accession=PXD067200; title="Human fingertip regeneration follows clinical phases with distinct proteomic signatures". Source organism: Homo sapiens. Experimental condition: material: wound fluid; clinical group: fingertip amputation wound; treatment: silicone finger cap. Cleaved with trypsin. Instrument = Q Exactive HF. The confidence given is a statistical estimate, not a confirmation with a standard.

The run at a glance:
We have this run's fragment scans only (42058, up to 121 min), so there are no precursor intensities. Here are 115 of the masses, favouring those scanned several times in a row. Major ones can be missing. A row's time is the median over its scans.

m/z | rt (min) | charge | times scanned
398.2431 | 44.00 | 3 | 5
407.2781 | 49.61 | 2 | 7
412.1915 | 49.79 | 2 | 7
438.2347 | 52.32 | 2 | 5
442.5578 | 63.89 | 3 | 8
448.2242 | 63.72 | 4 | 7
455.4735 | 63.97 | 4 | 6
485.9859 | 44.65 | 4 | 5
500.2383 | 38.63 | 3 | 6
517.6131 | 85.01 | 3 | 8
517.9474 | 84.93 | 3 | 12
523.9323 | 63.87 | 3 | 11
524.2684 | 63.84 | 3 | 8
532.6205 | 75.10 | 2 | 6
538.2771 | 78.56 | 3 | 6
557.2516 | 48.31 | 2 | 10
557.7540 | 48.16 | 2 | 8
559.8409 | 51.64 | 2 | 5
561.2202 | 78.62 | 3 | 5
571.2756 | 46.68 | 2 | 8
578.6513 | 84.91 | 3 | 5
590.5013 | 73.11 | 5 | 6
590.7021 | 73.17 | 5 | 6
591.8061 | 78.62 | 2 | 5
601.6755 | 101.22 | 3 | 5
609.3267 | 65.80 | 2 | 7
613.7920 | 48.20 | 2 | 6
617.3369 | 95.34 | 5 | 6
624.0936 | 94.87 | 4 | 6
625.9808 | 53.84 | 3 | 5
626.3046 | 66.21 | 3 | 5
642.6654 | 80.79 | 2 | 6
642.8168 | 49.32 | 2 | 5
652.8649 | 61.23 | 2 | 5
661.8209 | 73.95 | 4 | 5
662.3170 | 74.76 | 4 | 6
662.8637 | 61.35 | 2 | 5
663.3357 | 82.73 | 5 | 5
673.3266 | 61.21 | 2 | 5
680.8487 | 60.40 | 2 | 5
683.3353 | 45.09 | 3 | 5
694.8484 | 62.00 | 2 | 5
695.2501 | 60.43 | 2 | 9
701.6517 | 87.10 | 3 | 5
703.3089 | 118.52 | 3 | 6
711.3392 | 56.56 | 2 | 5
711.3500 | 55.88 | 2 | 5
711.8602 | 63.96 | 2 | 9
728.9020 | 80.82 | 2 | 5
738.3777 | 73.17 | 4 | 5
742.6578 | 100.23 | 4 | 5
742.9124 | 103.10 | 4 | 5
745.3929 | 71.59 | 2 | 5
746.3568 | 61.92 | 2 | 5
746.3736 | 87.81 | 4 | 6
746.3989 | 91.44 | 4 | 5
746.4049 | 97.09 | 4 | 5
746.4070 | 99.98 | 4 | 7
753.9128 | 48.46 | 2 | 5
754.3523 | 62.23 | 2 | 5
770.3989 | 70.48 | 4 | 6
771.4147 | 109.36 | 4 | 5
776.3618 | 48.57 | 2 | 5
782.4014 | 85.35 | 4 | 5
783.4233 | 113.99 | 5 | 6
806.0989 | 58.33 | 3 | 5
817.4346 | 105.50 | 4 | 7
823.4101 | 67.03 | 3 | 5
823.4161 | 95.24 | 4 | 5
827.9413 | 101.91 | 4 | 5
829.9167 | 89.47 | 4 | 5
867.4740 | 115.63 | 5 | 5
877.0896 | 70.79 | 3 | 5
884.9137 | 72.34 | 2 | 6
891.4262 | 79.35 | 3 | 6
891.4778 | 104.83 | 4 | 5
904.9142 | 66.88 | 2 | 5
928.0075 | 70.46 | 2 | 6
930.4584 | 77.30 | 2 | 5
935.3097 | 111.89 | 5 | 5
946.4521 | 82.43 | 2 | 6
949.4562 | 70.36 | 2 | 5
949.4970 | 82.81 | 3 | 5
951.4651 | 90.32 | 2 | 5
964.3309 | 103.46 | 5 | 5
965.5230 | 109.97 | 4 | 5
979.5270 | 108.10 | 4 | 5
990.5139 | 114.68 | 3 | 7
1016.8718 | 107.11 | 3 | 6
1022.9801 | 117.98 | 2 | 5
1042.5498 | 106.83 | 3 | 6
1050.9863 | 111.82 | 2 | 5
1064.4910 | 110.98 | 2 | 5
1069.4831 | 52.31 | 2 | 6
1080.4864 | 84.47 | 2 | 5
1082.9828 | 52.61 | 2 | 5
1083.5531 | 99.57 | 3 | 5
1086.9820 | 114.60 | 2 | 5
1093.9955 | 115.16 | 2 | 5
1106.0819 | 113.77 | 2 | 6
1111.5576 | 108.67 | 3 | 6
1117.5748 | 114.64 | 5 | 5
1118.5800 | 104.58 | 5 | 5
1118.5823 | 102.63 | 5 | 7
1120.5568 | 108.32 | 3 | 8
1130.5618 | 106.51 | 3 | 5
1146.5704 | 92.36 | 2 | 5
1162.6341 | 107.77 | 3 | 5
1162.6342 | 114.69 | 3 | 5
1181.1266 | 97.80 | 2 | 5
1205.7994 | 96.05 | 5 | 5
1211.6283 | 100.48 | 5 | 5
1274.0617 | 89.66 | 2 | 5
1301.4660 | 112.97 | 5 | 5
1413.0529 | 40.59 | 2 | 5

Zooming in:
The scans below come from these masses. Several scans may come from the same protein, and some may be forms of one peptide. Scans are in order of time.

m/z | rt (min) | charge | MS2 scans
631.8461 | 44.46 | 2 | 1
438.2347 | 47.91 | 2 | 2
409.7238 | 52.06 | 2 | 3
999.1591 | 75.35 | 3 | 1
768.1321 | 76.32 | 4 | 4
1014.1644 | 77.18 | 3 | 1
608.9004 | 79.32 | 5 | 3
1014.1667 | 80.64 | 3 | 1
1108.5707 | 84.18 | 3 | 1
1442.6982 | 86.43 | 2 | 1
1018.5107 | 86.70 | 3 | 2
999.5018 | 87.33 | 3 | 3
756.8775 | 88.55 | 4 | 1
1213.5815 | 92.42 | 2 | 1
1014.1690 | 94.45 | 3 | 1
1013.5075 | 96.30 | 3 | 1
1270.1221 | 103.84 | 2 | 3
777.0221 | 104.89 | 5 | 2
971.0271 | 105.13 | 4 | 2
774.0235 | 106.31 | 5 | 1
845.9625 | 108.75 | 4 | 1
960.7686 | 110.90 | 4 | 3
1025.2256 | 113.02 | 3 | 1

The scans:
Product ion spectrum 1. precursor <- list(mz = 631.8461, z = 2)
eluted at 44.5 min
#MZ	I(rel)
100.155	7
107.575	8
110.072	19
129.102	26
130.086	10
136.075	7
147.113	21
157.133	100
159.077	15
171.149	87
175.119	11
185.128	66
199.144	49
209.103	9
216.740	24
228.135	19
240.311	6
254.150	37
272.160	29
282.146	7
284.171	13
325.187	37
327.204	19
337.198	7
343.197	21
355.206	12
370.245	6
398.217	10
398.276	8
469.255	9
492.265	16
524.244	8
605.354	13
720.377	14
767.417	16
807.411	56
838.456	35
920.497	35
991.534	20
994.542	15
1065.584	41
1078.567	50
ID: ALSALSDLHAHK 0.99
From: Hemoglobin subunit alpha (HBA1, P69905) (or a close relative)
Annotated peaks:
147.11  y1
284.17  y2
355.21  y3
492.27  y4
605.35  y5
720.38  y6
807.41  y7
920.50  y8
991.53  y9
1078.57  y10
185.13  b2
272.16  b3
343.20  b4
129.10  y1-18
130.09  y1-17
337.20  y3-18
254.15  b3-18
325.19  b4-18
157.13  a2
159.08  internal SA
209.10  internal HA
110.07  imm(H)

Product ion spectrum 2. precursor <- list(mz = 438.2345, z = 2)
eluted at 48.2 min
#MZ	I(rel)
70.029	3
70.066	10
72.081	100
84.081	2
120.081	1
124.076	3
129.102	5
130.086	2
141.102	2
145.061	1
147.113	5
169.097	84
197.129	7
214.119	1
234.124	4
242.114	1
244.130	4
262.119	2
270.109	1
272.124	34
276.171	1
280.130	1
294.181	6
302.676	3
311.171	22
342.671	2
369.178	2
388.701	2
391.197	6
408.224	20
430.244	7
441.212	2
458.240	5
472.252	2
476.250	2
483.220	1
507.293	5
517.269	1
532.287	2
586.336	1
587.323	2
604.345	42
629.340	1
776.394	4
ID: VD(+57.02)PVNFK 0.90
From: Hemoglobin subunit alpha (HBA1, P69905) (or a close relative)
Annotated peaks:
147.11  y1
294.18  y2
408.22  y3
507.29  y4
604.35  y5
302.68  y5(2+)
776.39  y6
388.70  y6(2+)
272.12  b2
369.18  b3
129.10  y1-18
130.09  y1-17
276.17  y2-18
391.20  y3-17
587.32  y5-17
244.13  a2
197.13  internal PV
214.12  internal VN
234.12  internal NF-28
242.11  internal D(+57.02)P-28
262.12  internal NF
270.11  internal D(+57.02)P
311.17  internal PVN
458.24  internal PVNF
483.22  internal D(+57.02)PVN
70.07  imm(P)
72.08  imm(V)
84.08  imm(K-17)
120.08  imm(F)

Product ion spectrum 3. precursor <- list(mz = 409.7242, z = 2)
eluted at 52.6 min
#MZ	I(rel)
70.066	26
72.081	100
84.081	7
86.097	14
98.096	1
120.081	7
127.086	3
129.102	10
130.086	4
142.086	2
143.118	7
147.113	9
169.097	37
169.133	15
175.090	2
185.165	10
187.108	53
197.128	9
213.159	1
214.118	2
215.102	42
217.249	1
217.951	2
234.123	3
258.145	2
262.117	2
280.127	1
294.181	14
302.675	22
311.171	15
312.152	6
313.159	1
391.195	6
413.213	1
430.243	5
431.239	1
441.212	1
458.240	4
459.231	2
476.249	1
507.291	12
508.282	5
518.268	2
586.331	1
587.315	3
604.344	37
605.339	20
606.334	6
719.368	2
Relative to scan 2, this peptide measures about 57.02 Da lighter. Shared peaks include that scan's y1, y2, y4, y5 and y5(2+). Shifted by that mass: that scan's b2 to 215.10, b3 to 312.15, y6 to 719.37.
ID: VDPVNFK 0.98
From: Hemoglobin subunit alpha (HBA1, P69905) (or a close relative)
Annotated peaks:
147.11  y1
294.18  y2
507.29  y4
604.34  y5
302.68  y5(2+)
719.37  y6
215.10  b2
312.15  b3
129.10  y1-18
130.09  y1-17
391.20  y3-17
587.32  y5-17
187.11  a2
169.13  internal PV-28
197.13  internal PV
214.12  internal VN
234.12  internal NF-28
262.12  internal NF
311.17  internal PVN
458.24  internal PVNF
70.07  imm(P)
72.08  imm(V)
84.08  imm(K-17)
120.08  imm(F)

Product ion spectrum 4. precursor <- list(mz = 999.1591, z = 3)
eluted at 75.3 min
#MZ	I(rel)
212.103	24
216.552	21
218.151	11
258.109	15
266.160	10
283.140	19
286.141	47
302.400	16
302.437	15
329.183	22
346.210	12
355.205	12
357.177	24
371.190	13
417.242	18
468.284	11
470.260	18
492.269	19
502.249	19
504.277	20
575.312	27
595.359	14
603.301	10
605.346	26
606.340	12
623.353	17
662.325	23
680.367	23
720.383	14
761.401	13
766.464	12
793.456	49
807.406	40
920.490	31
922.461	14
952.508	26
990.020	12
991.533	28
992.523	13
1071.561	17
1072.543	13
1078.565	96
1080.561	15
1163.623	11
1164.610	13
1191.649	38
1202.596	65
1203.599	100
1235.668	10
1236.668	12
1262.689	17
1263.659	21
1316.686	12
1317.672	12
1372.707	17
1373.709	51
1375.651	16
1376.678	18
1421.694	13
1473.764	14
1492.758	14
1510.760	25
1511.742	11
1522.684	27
Relative to scan 1, the neutral mass is about 1732.78 Da heavier. Shared peaks include scan 1's y3, y4, y5, y6, y7, y8, y9 and y10.
ID: VADALTN(-17.03)AVAHVDDM(+15.99)PNALSALSDLHAHK 0.65
From: Hemoglobin subunit alpha (HBA1, P69905) (or a close relative), if the peptide is right
Annotated peaks:
355.21  y3
492.27  y4
605.35  y5
720.38  y6
807.41  y7
920.49  y8
991.53  y9
1078.57  y10
1191.65  y11
1262.69  y12
1473.76  y14
286.14  b3
357.18  b4
470.26  b5
1375.65  b14
1522.68  b15
266.16  y2-18
329.18  a4
258.11  internal ADA
283.14  internal PNA
371.19  internal ADAL

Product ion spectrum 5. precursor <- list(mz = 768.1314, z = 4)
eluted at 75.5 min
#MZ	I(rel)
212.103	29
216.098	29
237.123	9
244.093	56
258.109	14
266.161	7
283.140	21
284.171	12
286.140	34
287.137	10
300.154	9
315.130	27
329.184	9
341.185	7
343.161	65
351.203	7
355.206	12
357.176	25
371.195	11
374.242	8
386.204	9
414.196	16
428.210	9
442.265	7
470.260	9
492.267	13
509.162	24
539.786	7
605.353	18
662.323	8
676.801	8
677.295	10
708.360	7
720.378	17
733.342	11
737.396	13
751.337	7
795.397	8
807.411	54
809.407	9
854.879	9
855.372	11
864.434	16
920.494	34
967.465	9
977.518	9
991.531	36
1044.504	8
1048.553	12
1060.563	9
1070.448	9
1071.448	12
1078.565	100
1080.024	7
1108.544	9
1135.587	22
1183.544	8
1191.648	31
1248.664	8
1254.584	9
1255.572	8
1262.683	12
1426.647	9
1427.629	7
ID: (+57.02)-VADALTNAVAHVDDM(+15.99)PNALSALSDLHAHK 0.20; alternatively VADALTNAVAH(+57.02)VDDM(+15.99)PNALSALSDLHAHK 0.15; alternatively (+57.02)-VADALTNAVAH(+15.99)VDDMPNALSALSDLHAHK 0.10; alternatively VADALTNAVAHVD(+57.02)DM(+15.99)PNALSALSDLHAHK 0.05
These differ only in where the modification sits.
From: Hemoglobin subunit alpha (HBA1, P69905) (or a close relative), if the peptide is right
Annotated peaks for the first candidate:
284.17  y2
355.21  y3
492.27  y4
605.35  y5
720.38  y6
807.41  y7
920.49  y8
991.53  y9
1078.57  y10
539.79  y10(2+)
1191.65  y11
1262.68  y12
737.40  y14(2+)
343.16  b3
414.20  b4
266.16  y2-18
795.40  b8-18
386.20  a4
212.10  internal PN
216.10  internal TN
258.11  internal ADA
283.14  internal PNA
287.14  internal TNA
300.15  internal DAL
329.18  internal LTN
371.20  internal ADAL

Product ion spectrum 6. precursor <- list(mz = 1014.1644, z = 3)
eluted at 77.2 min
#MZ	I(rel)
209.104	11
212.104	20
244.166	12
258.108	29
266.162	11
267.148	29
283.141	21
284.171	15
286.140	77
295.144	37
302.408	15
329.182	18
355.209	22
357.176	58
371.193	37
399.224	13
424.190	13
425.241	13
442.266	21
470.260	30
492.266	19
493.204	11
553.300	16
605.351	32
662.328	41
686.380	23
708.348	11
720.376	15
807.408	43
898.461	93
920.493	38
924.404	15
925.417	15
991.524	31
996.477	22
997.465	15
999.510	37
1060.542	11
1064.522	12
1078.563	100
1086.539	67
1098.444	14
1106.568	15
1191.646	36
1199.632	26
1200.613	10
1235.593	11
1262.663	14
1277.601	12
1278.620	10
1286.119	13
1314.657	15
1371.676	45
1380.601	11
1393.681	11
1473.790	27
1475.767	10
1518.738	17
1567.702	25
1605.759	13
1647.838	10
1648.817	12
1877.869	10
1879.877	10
ID: none found

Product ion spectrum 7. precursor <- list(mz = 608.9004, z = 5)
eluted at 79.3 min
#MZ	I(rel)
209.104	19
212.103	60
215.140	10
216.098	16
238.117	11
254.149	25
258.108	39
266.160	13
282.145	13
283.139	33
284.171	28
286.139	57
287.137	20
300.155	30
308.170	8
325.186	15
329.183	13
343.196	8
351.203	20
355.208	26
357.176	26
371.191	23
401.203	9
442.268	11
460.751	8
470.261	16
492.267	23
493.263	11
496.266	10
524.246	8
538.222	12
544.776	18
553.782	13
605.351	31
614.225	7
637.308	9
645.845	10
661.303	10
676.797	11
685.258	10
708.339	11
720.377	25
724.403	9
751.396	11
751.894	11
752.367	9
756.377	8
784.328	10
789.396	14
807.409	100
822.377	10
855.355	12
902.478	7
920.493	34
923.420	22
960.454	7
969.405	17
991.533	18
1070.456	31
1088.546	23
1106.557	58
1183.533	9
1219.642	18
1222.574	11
Against scan 1, the neutral mass is about 1777.79 Da heavier. The peaks in common include scan 1's y2, y3, y4, y5, y6, y7, y8 and y9.
ID: VADALTNAVAHVDDM(+15.99)PNALS(+27.99)ALSDLHAHK 0.80; alternatively VADALTNAVAH(+15.99)VDDMPNALS(+27.99)ALSDLHAHK 0.05
These differ only in where the modification sits.
From: Hemoglobin subunit alpha (HBA1, P69905) (or a close relative)
Annotated peaks for the first candidate:
284.17  y2
355.21  y3
492.27  y4
605.35  y5
720.38  y6
807.41  y7
920.49  y8
460.75  y8(2+)
991.53  y9
496.27  y9(2+)
1106.56  y10
553.78  y10(2+)
1219.64  y11
645.85  y12(2+)
751.40  y14(2+)
286.14  b3
357.18  b4
470.26  b5
266.16  y2-18
789.40  y7-18
902.48  y8-18
1088.55  y10-18
544.78  y10-18(2+)
329.18  a4
442.27  a5
209.10  internal AH
212.10  internal PN
215.14  internal LT
216.10  internal TN
258.11  internal ADA
283.14  internal PNA
287.14  internal TNA
300.16  internal DAL
308.17  internal VAH
371.19  internal ADAL
401.20  internal DALT
751.89  y14(2+)+i

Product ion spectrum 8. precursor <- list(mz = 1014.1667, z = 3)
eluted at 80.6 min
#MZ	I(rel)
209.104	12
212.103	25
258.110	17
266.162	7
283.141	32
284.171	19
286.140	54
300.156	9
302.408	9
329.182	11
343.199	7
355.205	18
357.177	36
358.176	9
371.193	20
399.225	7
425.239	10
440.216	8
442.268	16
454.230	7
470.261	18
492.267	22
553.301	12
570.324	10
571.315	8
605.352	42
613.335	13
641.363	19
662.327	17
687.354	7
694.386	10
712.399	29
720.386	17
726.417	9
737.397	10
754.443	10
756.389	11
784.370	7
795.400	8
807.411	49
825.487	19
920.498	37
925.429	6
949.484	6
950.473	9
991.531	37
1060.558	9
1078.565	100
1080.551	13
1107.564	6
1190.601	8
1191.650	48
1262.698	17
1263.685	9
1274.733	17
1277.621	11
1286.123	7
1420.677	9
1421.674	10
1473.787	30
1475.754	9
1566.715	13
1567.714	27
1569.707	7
ID: no peptide assigned

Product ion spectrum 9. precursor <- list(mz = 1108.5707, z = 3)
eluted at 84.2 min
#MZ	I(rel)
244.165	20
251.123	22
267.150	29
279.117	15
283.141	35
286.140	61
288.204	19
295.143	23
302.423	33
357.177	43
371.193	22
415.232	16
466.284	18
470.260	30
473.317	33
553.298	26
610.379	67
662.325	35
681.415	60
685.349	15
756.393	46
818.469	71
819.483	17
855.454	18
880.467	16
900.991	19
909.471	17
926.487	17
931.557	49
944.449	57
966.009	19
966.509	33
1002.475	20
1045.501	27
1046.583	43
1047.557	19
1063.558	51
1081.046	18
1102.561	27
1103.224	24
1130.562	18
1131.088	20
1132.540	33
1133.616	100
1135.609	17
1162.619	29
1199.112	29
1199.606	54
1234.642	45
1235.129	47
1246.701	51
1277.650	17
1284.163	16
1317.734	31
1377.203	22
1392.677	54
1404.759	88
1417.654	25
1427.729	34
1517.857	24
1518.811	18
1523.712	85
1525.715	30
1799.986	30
ID: VADALTNAVAHVDDMPNALSALSDLHAHK(+58.01)LR 0.65
From: Hemoglobin subunit alpha (HBA1, P69905) (or a close relative), if the peptide is right
Annotated peaks:
288.20  y2
1047.56  y8
1518.81  y13
900.99  y16(2+)
966.51  y17(2+)
1131.09  y20(2+)
1199.61  y21(2+)
1235.13  y22(2+)
1377.20  y25(2+)
1427.73  y26(2+)
286.14  b3
357.18  b4
470.26  b5
685.35  b7
756.39  b8
855.45  b9
926.49  b10
1063.56  b11
1162.62  b12
1277.65  b13
1392.68  b14
1523.71  b15
553.30  b6-18
909.47  b10-17
1130.56  b23-17(2+)
1102.56  precursor-18(3+)
283.14  internal PNA
371.19  internal ADAL

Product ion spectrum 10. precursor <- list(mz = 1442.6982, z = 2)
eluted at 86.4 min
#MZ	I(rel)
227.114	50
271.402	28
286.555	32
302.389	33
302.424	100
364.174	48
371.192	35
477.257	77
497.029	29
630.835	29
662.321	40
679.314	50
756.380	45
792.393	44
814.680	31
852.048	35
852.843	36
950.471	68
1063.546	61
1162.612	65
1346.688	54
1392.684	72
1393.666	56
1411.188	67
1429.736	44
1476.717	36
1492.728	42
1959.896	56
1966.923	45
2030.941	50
ID: VADALTNAVAHVDDM(+15.99)PNALSALSDLHAH 0.80; alternatively VADALTNAVAHVDDMP(+15.99)NALSALSDLHAH 0.05
These differ only in where the modification sits.
From: Hemoglobin subunit alpha (HBA1, P69905) (or a close relative)
Annotated peaks for the first candidate:
227.11  y2
364.17  y3
477.26  y4
679.31  y6
792.39  y7
950.47  y9
1492.73  y14
756.38  b8
1063.55  b11
1162.61  b12
1392.68  b14
371.19  internal ADAL

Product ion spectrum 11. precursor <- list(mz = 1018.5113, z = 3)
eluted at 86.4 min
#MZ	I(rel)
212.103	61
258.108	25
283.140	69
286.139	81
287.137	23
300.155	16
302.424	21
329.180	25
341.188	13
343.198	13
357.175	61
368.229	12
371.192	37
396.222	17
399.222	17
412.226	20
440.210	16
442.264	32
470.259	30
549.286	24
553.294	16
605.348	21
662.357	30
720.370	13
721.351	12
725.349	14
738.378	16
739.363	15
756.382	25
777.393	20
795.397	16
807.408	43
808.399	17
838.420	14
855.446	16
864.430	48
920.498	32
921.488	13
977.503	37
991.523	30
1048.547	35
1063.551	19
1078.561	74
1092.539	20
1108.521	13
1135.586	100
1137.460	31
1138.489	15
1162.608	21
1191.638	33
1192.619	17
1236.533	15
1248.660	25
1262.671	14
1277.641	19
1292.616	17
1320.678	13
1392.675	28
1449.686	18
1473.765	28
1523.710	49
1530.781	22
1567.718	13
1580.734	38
ID: not identified

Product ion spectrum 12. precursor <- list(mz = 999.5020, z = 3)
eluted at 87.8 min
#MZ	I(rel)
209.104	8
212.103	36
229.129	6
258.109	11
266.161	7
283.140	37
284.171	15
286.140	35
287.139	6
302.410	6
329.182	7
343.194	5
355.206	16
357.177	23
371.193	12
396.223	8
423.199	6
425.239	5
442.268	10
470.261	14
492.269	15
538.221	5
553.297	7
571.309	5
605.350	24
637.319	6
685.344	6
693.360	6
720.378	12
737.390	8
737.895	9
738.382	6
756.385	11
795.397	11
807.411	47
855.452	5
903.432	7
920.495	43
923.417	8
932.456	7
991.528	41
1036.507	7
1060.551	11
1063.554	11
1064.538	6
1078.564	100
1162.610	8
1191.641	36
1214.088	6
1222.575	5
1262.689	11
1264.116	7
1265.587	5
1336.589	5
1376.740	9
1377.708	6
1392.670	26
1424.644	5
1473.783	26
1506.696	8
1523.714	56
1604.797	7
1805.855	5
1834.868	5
Relative to scan 1, the neutral mass is about 1733.81 Da heavier. Shared peaks include scan 1's y3, y4, y5, y6, y7, y8, y9 and y10.
ID: VADALTNAVAHVDDMPNALSALSDLHAHK 0.99
From: Hemoglobin subunit alpha (HBA1, P69905) (or a close relative)
Annotated peaks:
284.17  y2
355.21  y3
492.27  y4
605.35  y5
720.38  y6
807.41  y7
920.50  y8
991.53  y9
1078.56  y10
1191.64  y11
1262.69  y12
1376.74  y13
1473.78  y14
737.39  y14(2+)
1604.80  y15
1834.87  y17
1264.12  y24(2+)
286.14  b3
357.18  b4
470.26  b5
571.31  b6
685.34  b7
756.39  b8
855.45  b9
1063.55  b11
1162.61  b12
1392.67  b14
1523.71  b15
1805.86  b18
903.43  b18(2+)
266.16  y2-18
1060.55  y10-18
553.30  b6-18
738.38  b8-18
1506.70  b15-17
329.18  a4
442.27  a5
209.10  internal AH
212.10  internal PN
258.11  internal ADA
283.14  internal PNA
343.19  internal ALSA
371.19  internal ADAL
396.22  internal PNAL
423.20  internal AHVD
737.90  y14(2+)+i

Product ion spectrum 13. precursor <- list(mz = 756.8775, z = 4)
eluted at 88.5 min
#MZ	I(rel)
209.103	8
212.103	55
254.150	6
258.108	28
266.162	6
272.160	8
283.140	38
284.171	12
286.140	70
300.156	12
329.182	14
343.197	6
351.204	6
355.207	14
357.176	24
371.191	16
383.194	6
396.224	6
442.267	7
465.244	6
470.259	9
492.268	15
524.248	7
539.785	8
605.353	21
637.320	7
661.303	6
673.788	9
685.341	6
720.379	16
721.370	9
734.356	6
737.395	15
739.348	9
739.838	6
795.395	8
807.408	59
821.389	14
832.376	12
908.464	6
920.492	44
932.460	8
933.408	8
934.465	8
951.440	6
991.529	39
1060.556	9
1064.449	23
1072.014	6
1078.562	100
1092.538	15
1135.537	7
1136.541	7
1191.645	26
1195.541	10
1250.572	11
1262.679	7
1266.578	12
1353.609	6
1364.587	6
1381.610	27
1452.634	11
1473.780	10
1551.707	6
ID: unknown

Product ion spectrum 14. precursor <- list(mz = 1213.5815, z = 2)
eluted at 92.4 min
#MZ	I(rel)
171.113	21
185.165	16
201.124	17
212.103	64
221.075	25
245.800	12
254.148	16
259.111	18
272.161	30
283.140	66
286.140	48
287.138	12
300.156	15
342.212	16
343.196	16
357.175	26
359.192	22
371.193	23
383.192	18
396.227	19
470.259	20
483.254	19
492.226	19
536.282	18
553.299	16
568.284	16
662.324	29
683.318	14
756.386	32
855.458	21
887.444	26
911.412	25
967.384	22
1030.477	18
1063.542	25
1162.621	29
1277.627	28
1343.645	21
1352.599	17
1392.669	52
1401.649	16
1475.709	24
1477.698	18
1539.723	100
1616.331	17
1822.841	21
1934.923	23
Compared with scan 12, this peptide measures about 570.34 Da lighter. Shared peaks include scan 12's b3, b4, b5, b8, b9, b11, b12 and b14.
ID: VADALTNAVAHVDDM(+15.99)PNALSALSD 0.99
From: Hemoglobin subunit alpha (HBA1, P69905) (or a close relative)
Annotated peaks:
221.08  y2
492.23  y5
887.44  y9
171.11  b2
286.14  b3
357.18  b4
470.26  b5
756.39  b8
855.46  b9
1063.54  b11
1162.62  b12
1277.63  b13
1392.67  b14
1539.72  b15
911.41  b18(2+)
1934.92  b19
553.30  b6-18
1475.71  b15-64
201.12  internal LS
212.10  internal PN
254.15  internal ALS-18
272.16  internal ALS
283.14  internal PNA
300.16  internal DAL
343.20  internal ALSA
359.19  internal SALS
371.19  internal ADAL
483.25  internal PNALS

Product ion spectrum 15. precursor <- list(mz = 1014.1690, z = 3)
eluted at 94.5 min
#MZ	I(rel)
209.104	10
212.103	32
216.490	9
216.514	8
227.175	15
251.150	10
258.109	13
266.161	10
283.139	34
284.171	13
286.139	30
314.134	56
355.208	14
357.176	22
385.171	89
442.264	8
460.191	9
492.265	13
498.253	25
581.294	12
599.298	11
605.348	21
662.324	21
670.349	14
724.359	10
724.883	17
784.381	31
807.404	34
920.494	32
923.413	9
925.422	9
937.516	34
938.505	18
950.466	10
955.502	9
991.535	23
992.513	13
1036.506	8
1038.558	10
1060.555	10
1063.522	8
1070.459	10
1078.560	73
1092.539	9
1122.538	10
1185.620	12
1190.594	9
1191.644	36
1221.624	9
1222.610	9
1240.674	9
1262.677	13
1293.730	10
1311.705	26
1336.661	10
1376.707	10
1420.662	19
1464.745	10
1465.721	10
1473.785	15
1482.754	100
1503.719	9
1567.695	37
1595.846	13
Compared with scan 12, the neutral mass is about 44.00 Da heavier. Shared peaks include scan 12's y5, y7, y8, y9, y10, y11, y12 and y14. Moved by the same mass, divided by the ion's charge: that scan's b15 to 1567.70, b18(2+) to 925.42.
ID: (+27.99)-VADALTNAVAHVDDM(+15.99)PNALSALSDLHAHK 0.90
From: Hemoglobin subunit alpha (HBA1, P69905) (or a close relative)
Annotated peaks:
284.17  y2
355.21  y3
492.27  y4
605.35  y5
807.40  y7
920.49  y8
991.54  y9
1078.56  y10
1191.64  y11
1262.68  y12
1376.71  y13
1473.79  y14
314.13  b3
385.17  b4
498.25  b5
599.30  b6
784.38  b8
1190.59  b12
1420.66  b14
1567.70  b15
925.42  b18(2+)
266.16  y2-18
1060.56  y10-18
581.29  b6-18
286.14  a3
357.18  a4
209.10  internal AH
212.10  internal PN
251.15  internal LH
258.11  internal ADA
283.14  internal PNA

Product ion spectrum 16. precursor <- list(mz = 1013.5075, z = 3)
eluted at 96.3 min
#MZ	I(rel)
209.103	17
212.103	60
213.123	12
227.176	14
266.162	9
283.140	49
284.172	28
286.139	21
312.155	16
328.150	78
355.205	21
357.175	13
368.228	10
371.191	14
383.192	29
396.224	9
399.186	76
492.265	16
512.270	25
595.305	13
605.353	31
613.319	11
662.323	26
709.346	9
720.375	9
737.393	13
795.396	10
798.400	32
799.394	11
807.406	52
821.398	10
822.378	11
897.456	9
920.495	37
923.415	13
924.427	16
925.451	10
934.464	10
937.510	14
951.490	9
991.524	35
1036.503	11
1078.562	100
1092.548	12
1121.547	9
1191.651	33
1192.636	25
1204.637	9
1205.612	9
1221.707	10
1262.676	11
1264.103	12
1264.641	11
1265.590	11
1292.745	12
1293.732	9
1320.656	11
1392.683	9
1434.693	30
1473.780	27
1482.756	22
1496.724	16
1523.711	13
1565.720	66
Compared with scan 12, this peptide measures about 42.02 Da heavier. Recurring here: scan 12's y8, y9, y10, y11, y12, y14, y14(2+) and y24(2+). Shifted by that mass: that scan's b3 to 328.15, b4 to 399.19, b5 to 512.27, b6 to 613.32, b8 to 798.40.
ID: (+42.01)-VADALTNAVAHVDDMPNALSALSDLHAHK 0.90
From: Hemoglobin subunit alpha (HBA1, P69905) (or a close relative)
Annotated peaks:
284.17  y2
355.21  y3
492.27  y4
605.35  y5
720.38  y6
807.41  y7
920.50  y8
991.52  y9
1078.56  y10
1191.65  y11
1262.68  y12
1473.78  y14
737.39  y14(2+)
1264.10  y24(2+)
1320.66  y25(2+)
213.12  b2
328.15  b3
399.19  b4
512.27  b5
613.32  b6
798.40  b8
897.46  b9
1204.64  b12
1434.69  b14
1565.72  b15
924.43  b18(2+)
266.16  y2-18
595.31  b6-18
709.35  b7-18
951.49  b10-17
1265.59  b25-17(2+)
371.19  a4
209.10  internal AH
212.10  internal PN
283.14  internal PNA
396.22  internal PNAL

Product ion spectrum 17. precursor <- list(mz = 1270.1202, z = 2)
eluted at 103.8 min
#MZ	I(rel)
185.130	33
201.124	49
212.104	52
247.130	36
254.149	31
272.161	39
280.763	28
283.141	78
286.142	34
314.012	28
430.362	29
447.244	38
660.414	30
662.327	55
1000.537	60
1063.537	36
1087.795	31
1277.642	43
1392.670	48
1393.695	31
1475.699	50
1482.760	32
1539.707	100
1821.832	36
Against scan 14, the neutral mass is about 113.08 Da heavier. The peaks in common include that scan's b3, b11, b13, b14 and b15. Moved by the same mass: that scan's y9 to 1000.54 (y10 here).
ID: VADALTNAVAHVDDM(+15.99)PNALSALSDL 0.90
From: Hemoglobin subunit alpha (HBA1, P69905) (or a close relative)
Annotated peaks:
247.13  y2
447.24  y4
1000.54  y10
286.14  b3
1063.54  b11
1277.64  b13
1392.67  b14
1539.71  b15
1821.83  b18
1475.70  b15-64
185.13  internal AL
201.12  internal LS
212.10  internal PN
254.15  internal ALS-18
272.16  internal ALS
283.14  internal PNA

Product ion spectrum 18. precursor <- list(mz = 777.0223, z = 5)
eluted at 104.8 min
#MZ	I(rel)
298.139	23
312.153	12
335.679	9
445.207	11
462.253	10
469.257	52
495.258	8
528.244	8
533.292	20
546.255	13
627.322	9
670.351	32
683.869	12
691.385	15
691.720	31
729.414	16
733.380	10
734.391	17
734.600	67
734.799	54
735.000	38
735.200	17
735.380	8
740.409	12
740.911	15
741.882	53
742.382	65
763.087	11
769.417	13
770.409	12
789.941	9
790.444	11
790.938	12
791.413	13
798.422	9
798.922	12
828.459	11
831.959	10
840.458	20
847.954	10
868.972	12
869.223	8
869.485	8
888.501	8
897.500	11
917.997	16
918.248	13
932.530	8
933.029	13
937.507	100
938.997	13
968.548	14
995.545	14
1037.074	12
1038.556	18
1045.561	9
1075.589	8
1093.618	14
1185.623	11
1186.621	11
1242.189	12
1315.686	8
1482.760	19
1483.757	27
ID: VDPVNFKLLSH(+57.02)C(+57.02)LLVTLAAHLPAEFTPAVHASLDK 0.10; alternatively VDPVNFKLLSHC(+57.02)LLVTLAAH(+57.02)LPAEFTPAVHASLDK 0.10; alternatively VDPVNFK(+57.02)LLSHC(+57.02)LLVTLAAHLPAEFTPAVHASLDK 0.10
These differ only in where the modification sits.
From: Hemoglobin subunit alpha (HBA1, P69905) (or a close relative), if the peptide is right
Annotated peaks for the first candidate:
462.25  y4
533.29  y5
670.35  y6
335.68  y6(2+)
769.42  y7
840.46  y8
937.51  y9
469.26  y9(2+)
1038.56  y10
1185.62  y11
1482.76  y14
741.88  y14(2+)
798.42  y15(2+)
312.15  b3
939.00  b16-17(2+)
995.55  b17-17(2+)
298.14  internal PAE
445.21  internal PAEF
546.26  internal PAEFT
742.38  y14(2+)+i
798.92  y15(2+)+i
1186.62  y11+i
1483.76  y14+i

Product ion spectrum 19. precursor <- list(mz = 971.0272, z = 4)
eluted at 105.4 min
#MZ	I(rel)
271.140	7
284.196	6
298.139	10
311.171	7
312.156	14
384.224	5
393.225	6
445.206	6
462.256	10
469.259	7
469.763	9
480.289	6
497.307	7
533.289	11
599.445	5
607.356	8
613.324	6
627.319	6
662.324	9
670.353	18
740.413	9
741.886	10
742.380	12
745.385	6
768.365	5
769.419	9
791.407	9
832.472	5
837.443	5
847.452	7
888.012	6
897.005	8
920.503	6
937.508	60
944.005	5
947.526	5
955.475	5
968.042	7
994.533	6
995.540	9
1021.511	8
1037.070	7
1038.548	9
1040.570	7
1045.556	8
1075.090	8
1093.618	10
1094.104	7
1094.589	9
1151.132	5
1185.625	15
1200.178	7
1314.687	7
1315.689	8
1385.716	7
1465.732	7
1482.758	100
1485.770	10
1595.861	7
ID: VDPVNFKLLSH(+57.02)C(+57.02)LLVTLAAHLPAEFTPAVHASLDK 0.40; alternatively VDPVNFK(+57.02)LLSHC(+57.02)LLVTLAAHLPAEFTPAVHASLDK 0.30
These differ only in where the modification sits.
From: Hemoglobin subunit alpha (HBA1, P69905) (or a close relative), if the peptide is right
Annotated peaks for the first candidate:
462.26  y4
533.29  y5
670.35  y6
769.42  y7
937.51  y9
469.26  y9(2+)
1038.55  y10
1185.63  y11
1314.69  y12
1385.72  y13
1482.76  y14
741.89  y14(2+)
1595.86  y15
994.53  y19(2+)
1094.59  y21(2+)
1151.13  y22(2+)
312.16  b3
847.45  b14(2+)
897.01  b15(2+)
947.53  b16(2+)
1075.09  b19(2+)
1200.18  b21(2+)
1021.51  y10-17
1465.73  y14-17
995.54  b17-17(2+)
298.14  internal PAE
311.17  internal PVN
393.23  internal LAAH
445.21  internal PAEF
1315.69  y12+i

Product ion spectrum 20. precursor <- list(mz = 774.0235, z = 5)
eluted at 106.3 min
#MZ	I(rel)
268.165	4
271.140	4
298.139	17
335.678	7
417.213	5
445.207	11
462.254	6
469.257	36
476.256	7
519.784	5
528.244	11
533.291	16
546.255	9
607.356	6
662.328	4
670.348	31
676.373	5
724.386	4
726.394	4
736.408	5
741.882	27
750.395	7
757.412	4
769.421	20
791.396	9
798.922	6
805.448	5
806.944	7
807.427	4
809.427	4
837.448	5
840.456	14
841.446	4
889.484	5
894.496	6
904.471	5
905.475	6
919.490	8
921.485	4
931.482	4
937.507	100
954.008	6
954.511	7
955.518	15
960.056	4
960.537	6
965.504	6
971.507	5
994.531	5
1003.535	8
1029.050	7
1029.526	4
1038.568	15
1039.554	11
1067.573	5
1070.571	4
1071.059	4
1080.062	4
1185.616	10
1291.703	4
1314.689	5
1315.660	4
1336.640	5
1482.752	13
ID: (+42.01)-VDPVNFKLLSHC(+57.02)LLVTLAAHLPAEFTPAVHASLDK 0.30; alternatively VDPVNFK(+42.01)LLSHC(+57.02)LLVTLAAHLPAEFTPAVHASLDK 0.05
These differ only in where the modification sits.
From: Hemoglobin subunit alpha (HBA1, P69905) (or a close relative), if the peptide is right
Annotated peaks for the first candidate:
462.25  y4
533.29  y5
670.35  y6
335.68  y6(2+)
769.42  y7
840.46  y8
937.51  y9
469.26  y9(2+)
1038.57  y10
519.78  y10(2+)
1185.62  y11
1482.75  y14
741.88  y14(2+)
994.53  y19(2+)
805.45  y23(3+)
904.47  y25(3+)
955.52  b8
889.48  b15(2+)
1067.57  b19(2+)
894.50  b24(3+)
919.49  y9-18
931.48  b16-17(2+)
268.17  internal PAV
298.14  internal PAE
417.21  internal FTPA
445.21  internal PAEF
546.26  internal PAEFT

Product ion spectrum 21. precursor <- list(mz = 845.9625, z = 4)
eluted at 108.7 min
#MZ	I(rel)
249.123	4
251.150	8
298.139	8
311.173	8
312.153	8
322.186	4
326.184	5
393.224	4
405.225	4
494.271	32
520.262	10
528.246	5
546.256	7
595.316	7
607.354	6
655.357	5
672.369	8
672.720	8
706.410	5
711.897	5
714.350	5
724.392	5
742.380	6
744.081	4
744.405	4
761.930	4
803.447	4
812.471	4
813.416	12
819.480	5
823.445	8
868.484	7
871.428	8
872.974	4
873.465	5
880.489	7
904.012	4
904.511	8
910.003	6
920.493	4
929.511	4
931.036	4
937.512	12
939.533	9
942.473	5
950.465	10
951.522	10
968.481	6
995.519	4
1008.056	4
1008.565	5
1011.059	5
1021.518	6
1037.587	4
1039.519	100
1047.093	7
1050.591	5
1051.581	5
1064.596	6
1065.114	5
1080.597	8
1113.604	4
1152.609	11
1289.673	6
ID: VDPVNFKLLSHC(+57.02)LLVTLAAHLPAEFTPAVHA 0.90
From: Hemoglobin subunit alpha (HBA1, P69905) (or a close relative)
Annotated peaks:
326.18  y3
494.27  y5
595.32  y6
742.38  y7
871.43  y8
942.47  y9
1039.52  y10
520.26  y10(2+)
1152.61  y11
1289.67  y12
823.45  y16(2+)
872.97  y17(2+)
929.51  y18(2+)
312.15  b3
868.48  b15(2+)
1011.06  b18(2+)
880.49  b24(3+)
724.39  y7-18
1021.52  y10-18
920.49  y18-18(2+)
910.00  b16-18(2+)
1037.59  b19-18(2+)
249.12  internal FT
251.15  internal HL
298.14  internal PAE
311.17  internal PVN
322.19  internal AHL
393.22  internal LAAH
405.23  internal PAVH
546.26  internal PAEFT

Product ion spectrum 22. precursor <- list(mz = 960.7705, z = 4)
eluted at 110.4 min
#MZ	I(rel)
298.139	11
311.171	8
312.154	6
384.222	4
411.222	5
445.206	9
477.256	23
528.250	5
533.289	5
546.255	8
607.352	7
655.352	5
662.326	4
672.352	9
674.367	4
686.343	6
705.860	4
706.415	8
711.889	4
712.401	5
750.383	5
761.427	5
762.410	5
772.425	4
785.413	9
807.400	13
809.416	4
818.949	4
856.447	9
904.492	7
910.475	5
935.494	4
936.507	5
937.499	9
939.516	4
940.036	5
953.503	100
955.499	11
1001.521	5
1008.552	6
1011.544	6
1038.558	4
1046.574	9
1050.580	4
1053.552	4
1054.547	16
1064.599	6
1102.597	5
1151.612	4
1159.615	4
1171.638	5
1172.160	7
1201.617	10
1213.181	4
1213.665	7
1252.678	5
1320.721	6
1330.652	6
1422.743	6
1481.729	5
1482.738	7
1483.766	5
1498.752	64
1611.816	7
Against scan 21, this peptide measures about 459.23 Da heavier. Shared peaks include that scan's b3. Shifted by that mass: scan 21's y3 to 785.41 (y7 here), y5 to 953.50 (y9 here), y6 to 1054.55 (y10 here), y7 to 1201.62 (y11 here), y8 to 1330.65 (y12 here).
ID: VDPVNFKLLSHC(+57.02)LLVTLAAHLPAEFTPAVH(+15.99)ASLDK 0.90
From: Hemoglobin subunit alpha (HBA1, P69905) (or a close relative)
Annotated peaks:
533.29  y5
686.34  y6
785.41  y7
856.45  y8
953.50  y9
477.26  y9(2+)
1054.55  y10
1201.62  y11
1330.65  y12
1498.75  y14
1611.82  y15
910.48  y17(2+)
1102.60  y21(2+)
312.15  b3
411.22  b4
705.86  b12(2+)
762.41  b13(2+)
818.95  b14(2+)
674.37  b18(3+)
1046.57  b19(2+)
1171.64  b21(2+)
935.49  y9-18
1481.73  y14-17
1483.77  b27-18(2+)
298.14  internal PAE
311.17  internal PVN
445.21  internal PAEF
546.26  internal PAEFT
1482.74  y14-17+i

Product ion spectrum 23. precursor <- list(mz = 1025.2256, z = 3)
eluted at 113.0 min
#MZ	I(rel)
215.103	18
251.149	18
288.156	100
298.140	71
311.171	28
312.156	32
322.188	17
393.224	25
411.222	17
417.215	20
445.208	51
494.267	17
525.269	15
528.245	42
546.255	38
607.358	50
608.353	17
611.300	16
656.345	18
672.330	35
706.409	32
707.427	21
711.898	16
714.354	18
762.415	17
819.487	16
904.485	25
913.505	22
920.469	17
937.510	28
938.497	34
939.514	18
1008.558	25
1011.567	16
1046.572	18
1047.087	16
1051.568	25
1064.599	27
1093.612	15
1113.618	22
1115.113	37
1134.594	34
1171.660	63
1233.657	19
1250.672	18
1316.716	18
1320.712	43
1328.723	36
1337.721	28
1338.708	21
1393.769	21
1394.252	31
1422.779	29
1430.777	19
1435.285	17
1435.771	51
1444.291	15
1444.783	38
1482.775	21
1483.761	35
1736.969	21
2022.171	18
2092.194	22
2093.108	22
Compared with scan 22, the neutral mass is about 766.40 Da lighter. Recurring here: scan 22's b3, b4, b13(2+), b19(2+) and b21(2+). Shifted by that mass: that scan's y10 to 288.16 (y3 here).
ID: VDPVNFKLLSHC(+57.02)LLVTLAAHLPAEFTPA 0.99
From: Hemoglobin subunit alpha (HBA1, P69905) (or a close relative)
Annotated peaks:
288.16  y3
1338.71  y13
215.10  b2
312.16  b3
411.22  b4
525.27  b5
672.33  b6
913.51  b8
1113.62  b10
1250.67  b11
762.42  b13(2+)
2092.19  b19
1046.57  b19(2+)
1115.11  b20(2+)
1171.66  b21(2+)
1393.77  b25(2+)
1444.29  b26(2+)
417.22  y4-18
546.26  y5-18
714.35  y7-18
1320.71  y13-18
1233.66  b11-17
1435.29  b26-18(2+)
1435.77  b26-17(2+)
298.14  internal PAE
311.17  internal PVN
322.19  internal AHL
393.22  internal LAAH
445.21  internal PAEF
1444.78  b26(2+)+i

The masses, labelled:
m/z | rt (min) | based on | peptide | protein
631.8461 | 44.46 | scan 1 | ALSALSDLHAHK | HBA1 (or a close relative)
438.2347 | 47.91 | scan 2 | VD(+57.02)PVNFK | HBA1 (or a close relative)
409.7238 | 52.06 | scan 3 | VDPVNFK | HBA1 (or a close relative)
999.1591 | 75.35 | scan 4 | VADALTN(-17.03)AVAHVDDM(+15.99)PNALSALSDLHAHK (uncertain) | HBA1 (or a close relative), if the peptide is right
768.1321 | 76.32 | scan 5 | (+57.02)-VADALTNAVAHVDDM(+15.99)PNALSALSDLHAHK (only a guess) | HBA1 (or a close relative), if the peptide is right
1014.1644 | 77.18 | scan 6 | no label | -
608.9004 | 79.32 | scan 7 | VADALTNAVAHVDDM(+15.99)PNALS(+27.99)ALSDLHAHK (site uncertain) | HBA1 (or a close relative)
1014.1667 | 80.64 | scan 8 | no label | -
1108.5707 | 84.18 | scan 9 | VADALTNAVAHVDDMPNALSALSDLHAHK(+58.01)LR (uncertain) | HBA1 (or a close relative), if the peptide is right
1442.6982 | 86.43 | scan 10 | VADALTNAVAHVDDM(+15.99)PNALSALSDLHAH (site uncertain) | HBA1 (or a close relative)
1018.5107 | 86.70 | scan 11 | no label | -
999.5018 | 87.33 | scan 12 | VADALTNAVAHVDDMPNALSALSDLHAHK | HBA1 (or a close relative)
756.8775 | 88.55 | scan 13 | no label | -
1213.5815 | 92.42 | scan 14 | VADALTNAVAHVDDM(+15.99)PNALSALSD | HBA1 (or a close relative)
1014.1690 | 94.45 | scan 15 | (+27.99)-VADALTNAVAHVDDM(+15.99)PNALSALSDLHAHK | HBA1 (or a close relative)
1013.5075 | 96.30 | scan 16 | (+42.01)-VADALTNAVAHVDDMPNALSALSDLHAHK | HBA1 (or a close relative)
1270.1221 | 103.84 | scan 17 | VADALTNAVAHVDDM(+15.99)PNALSALSDL | HBA1 (or a close relative)
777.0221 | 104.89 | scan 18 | VDPVNFKLLSH(+57.02)C(+57.02)LLVTLAAHLPAEFTPAVHASLDK (only a guess) | HBA1 (or a close relative), if the peptide is right
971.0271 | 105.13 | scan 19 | VDPVNFKLLSH(+57.02)C(+57.02)LLVTLAAHLPAEFTPAVHASLDK (only a guess) | HBA1 (or a close relative), if the peptide is right
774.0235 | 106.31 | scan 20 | (+42.01)-VDPVNFKLLSHC(+57.02)LLVTLAAHLPAEFTPAVHASLDK (only a guess) | HBA1 (or a close relative), if the peptide is right
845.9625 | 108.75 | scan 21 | VDPVNFKLLSHC(+57.02)LLVTLAAHLPAEFTPAVHA | HBA1 (or a close relative)
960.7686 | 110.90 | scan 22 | VDPVNFKLLSHC(+57.02)LLVTLAAHLPAEFTPAVH(+15.99)ASLDK | HBA1 (or a close relative)
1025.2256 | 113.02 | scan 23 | VDPVNFKLLSHC(+57.02)LLVTLAAHLPAEFTPA | HBA1 (or a close relative)

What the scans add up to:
- Scans 1, 2, 3, 7, 10, 12, 14, 15, 16, 17, 21, 22 and 23: 9 peptides of Hemoglobin subunit alpha (HBA1, P69905). These scans cover residues 63-91 and 94-128 of its 142 residues. 1 of the peptides could also come from a close relative. Scans 4, 5, 9, 18, 19 and 20 may belong here too.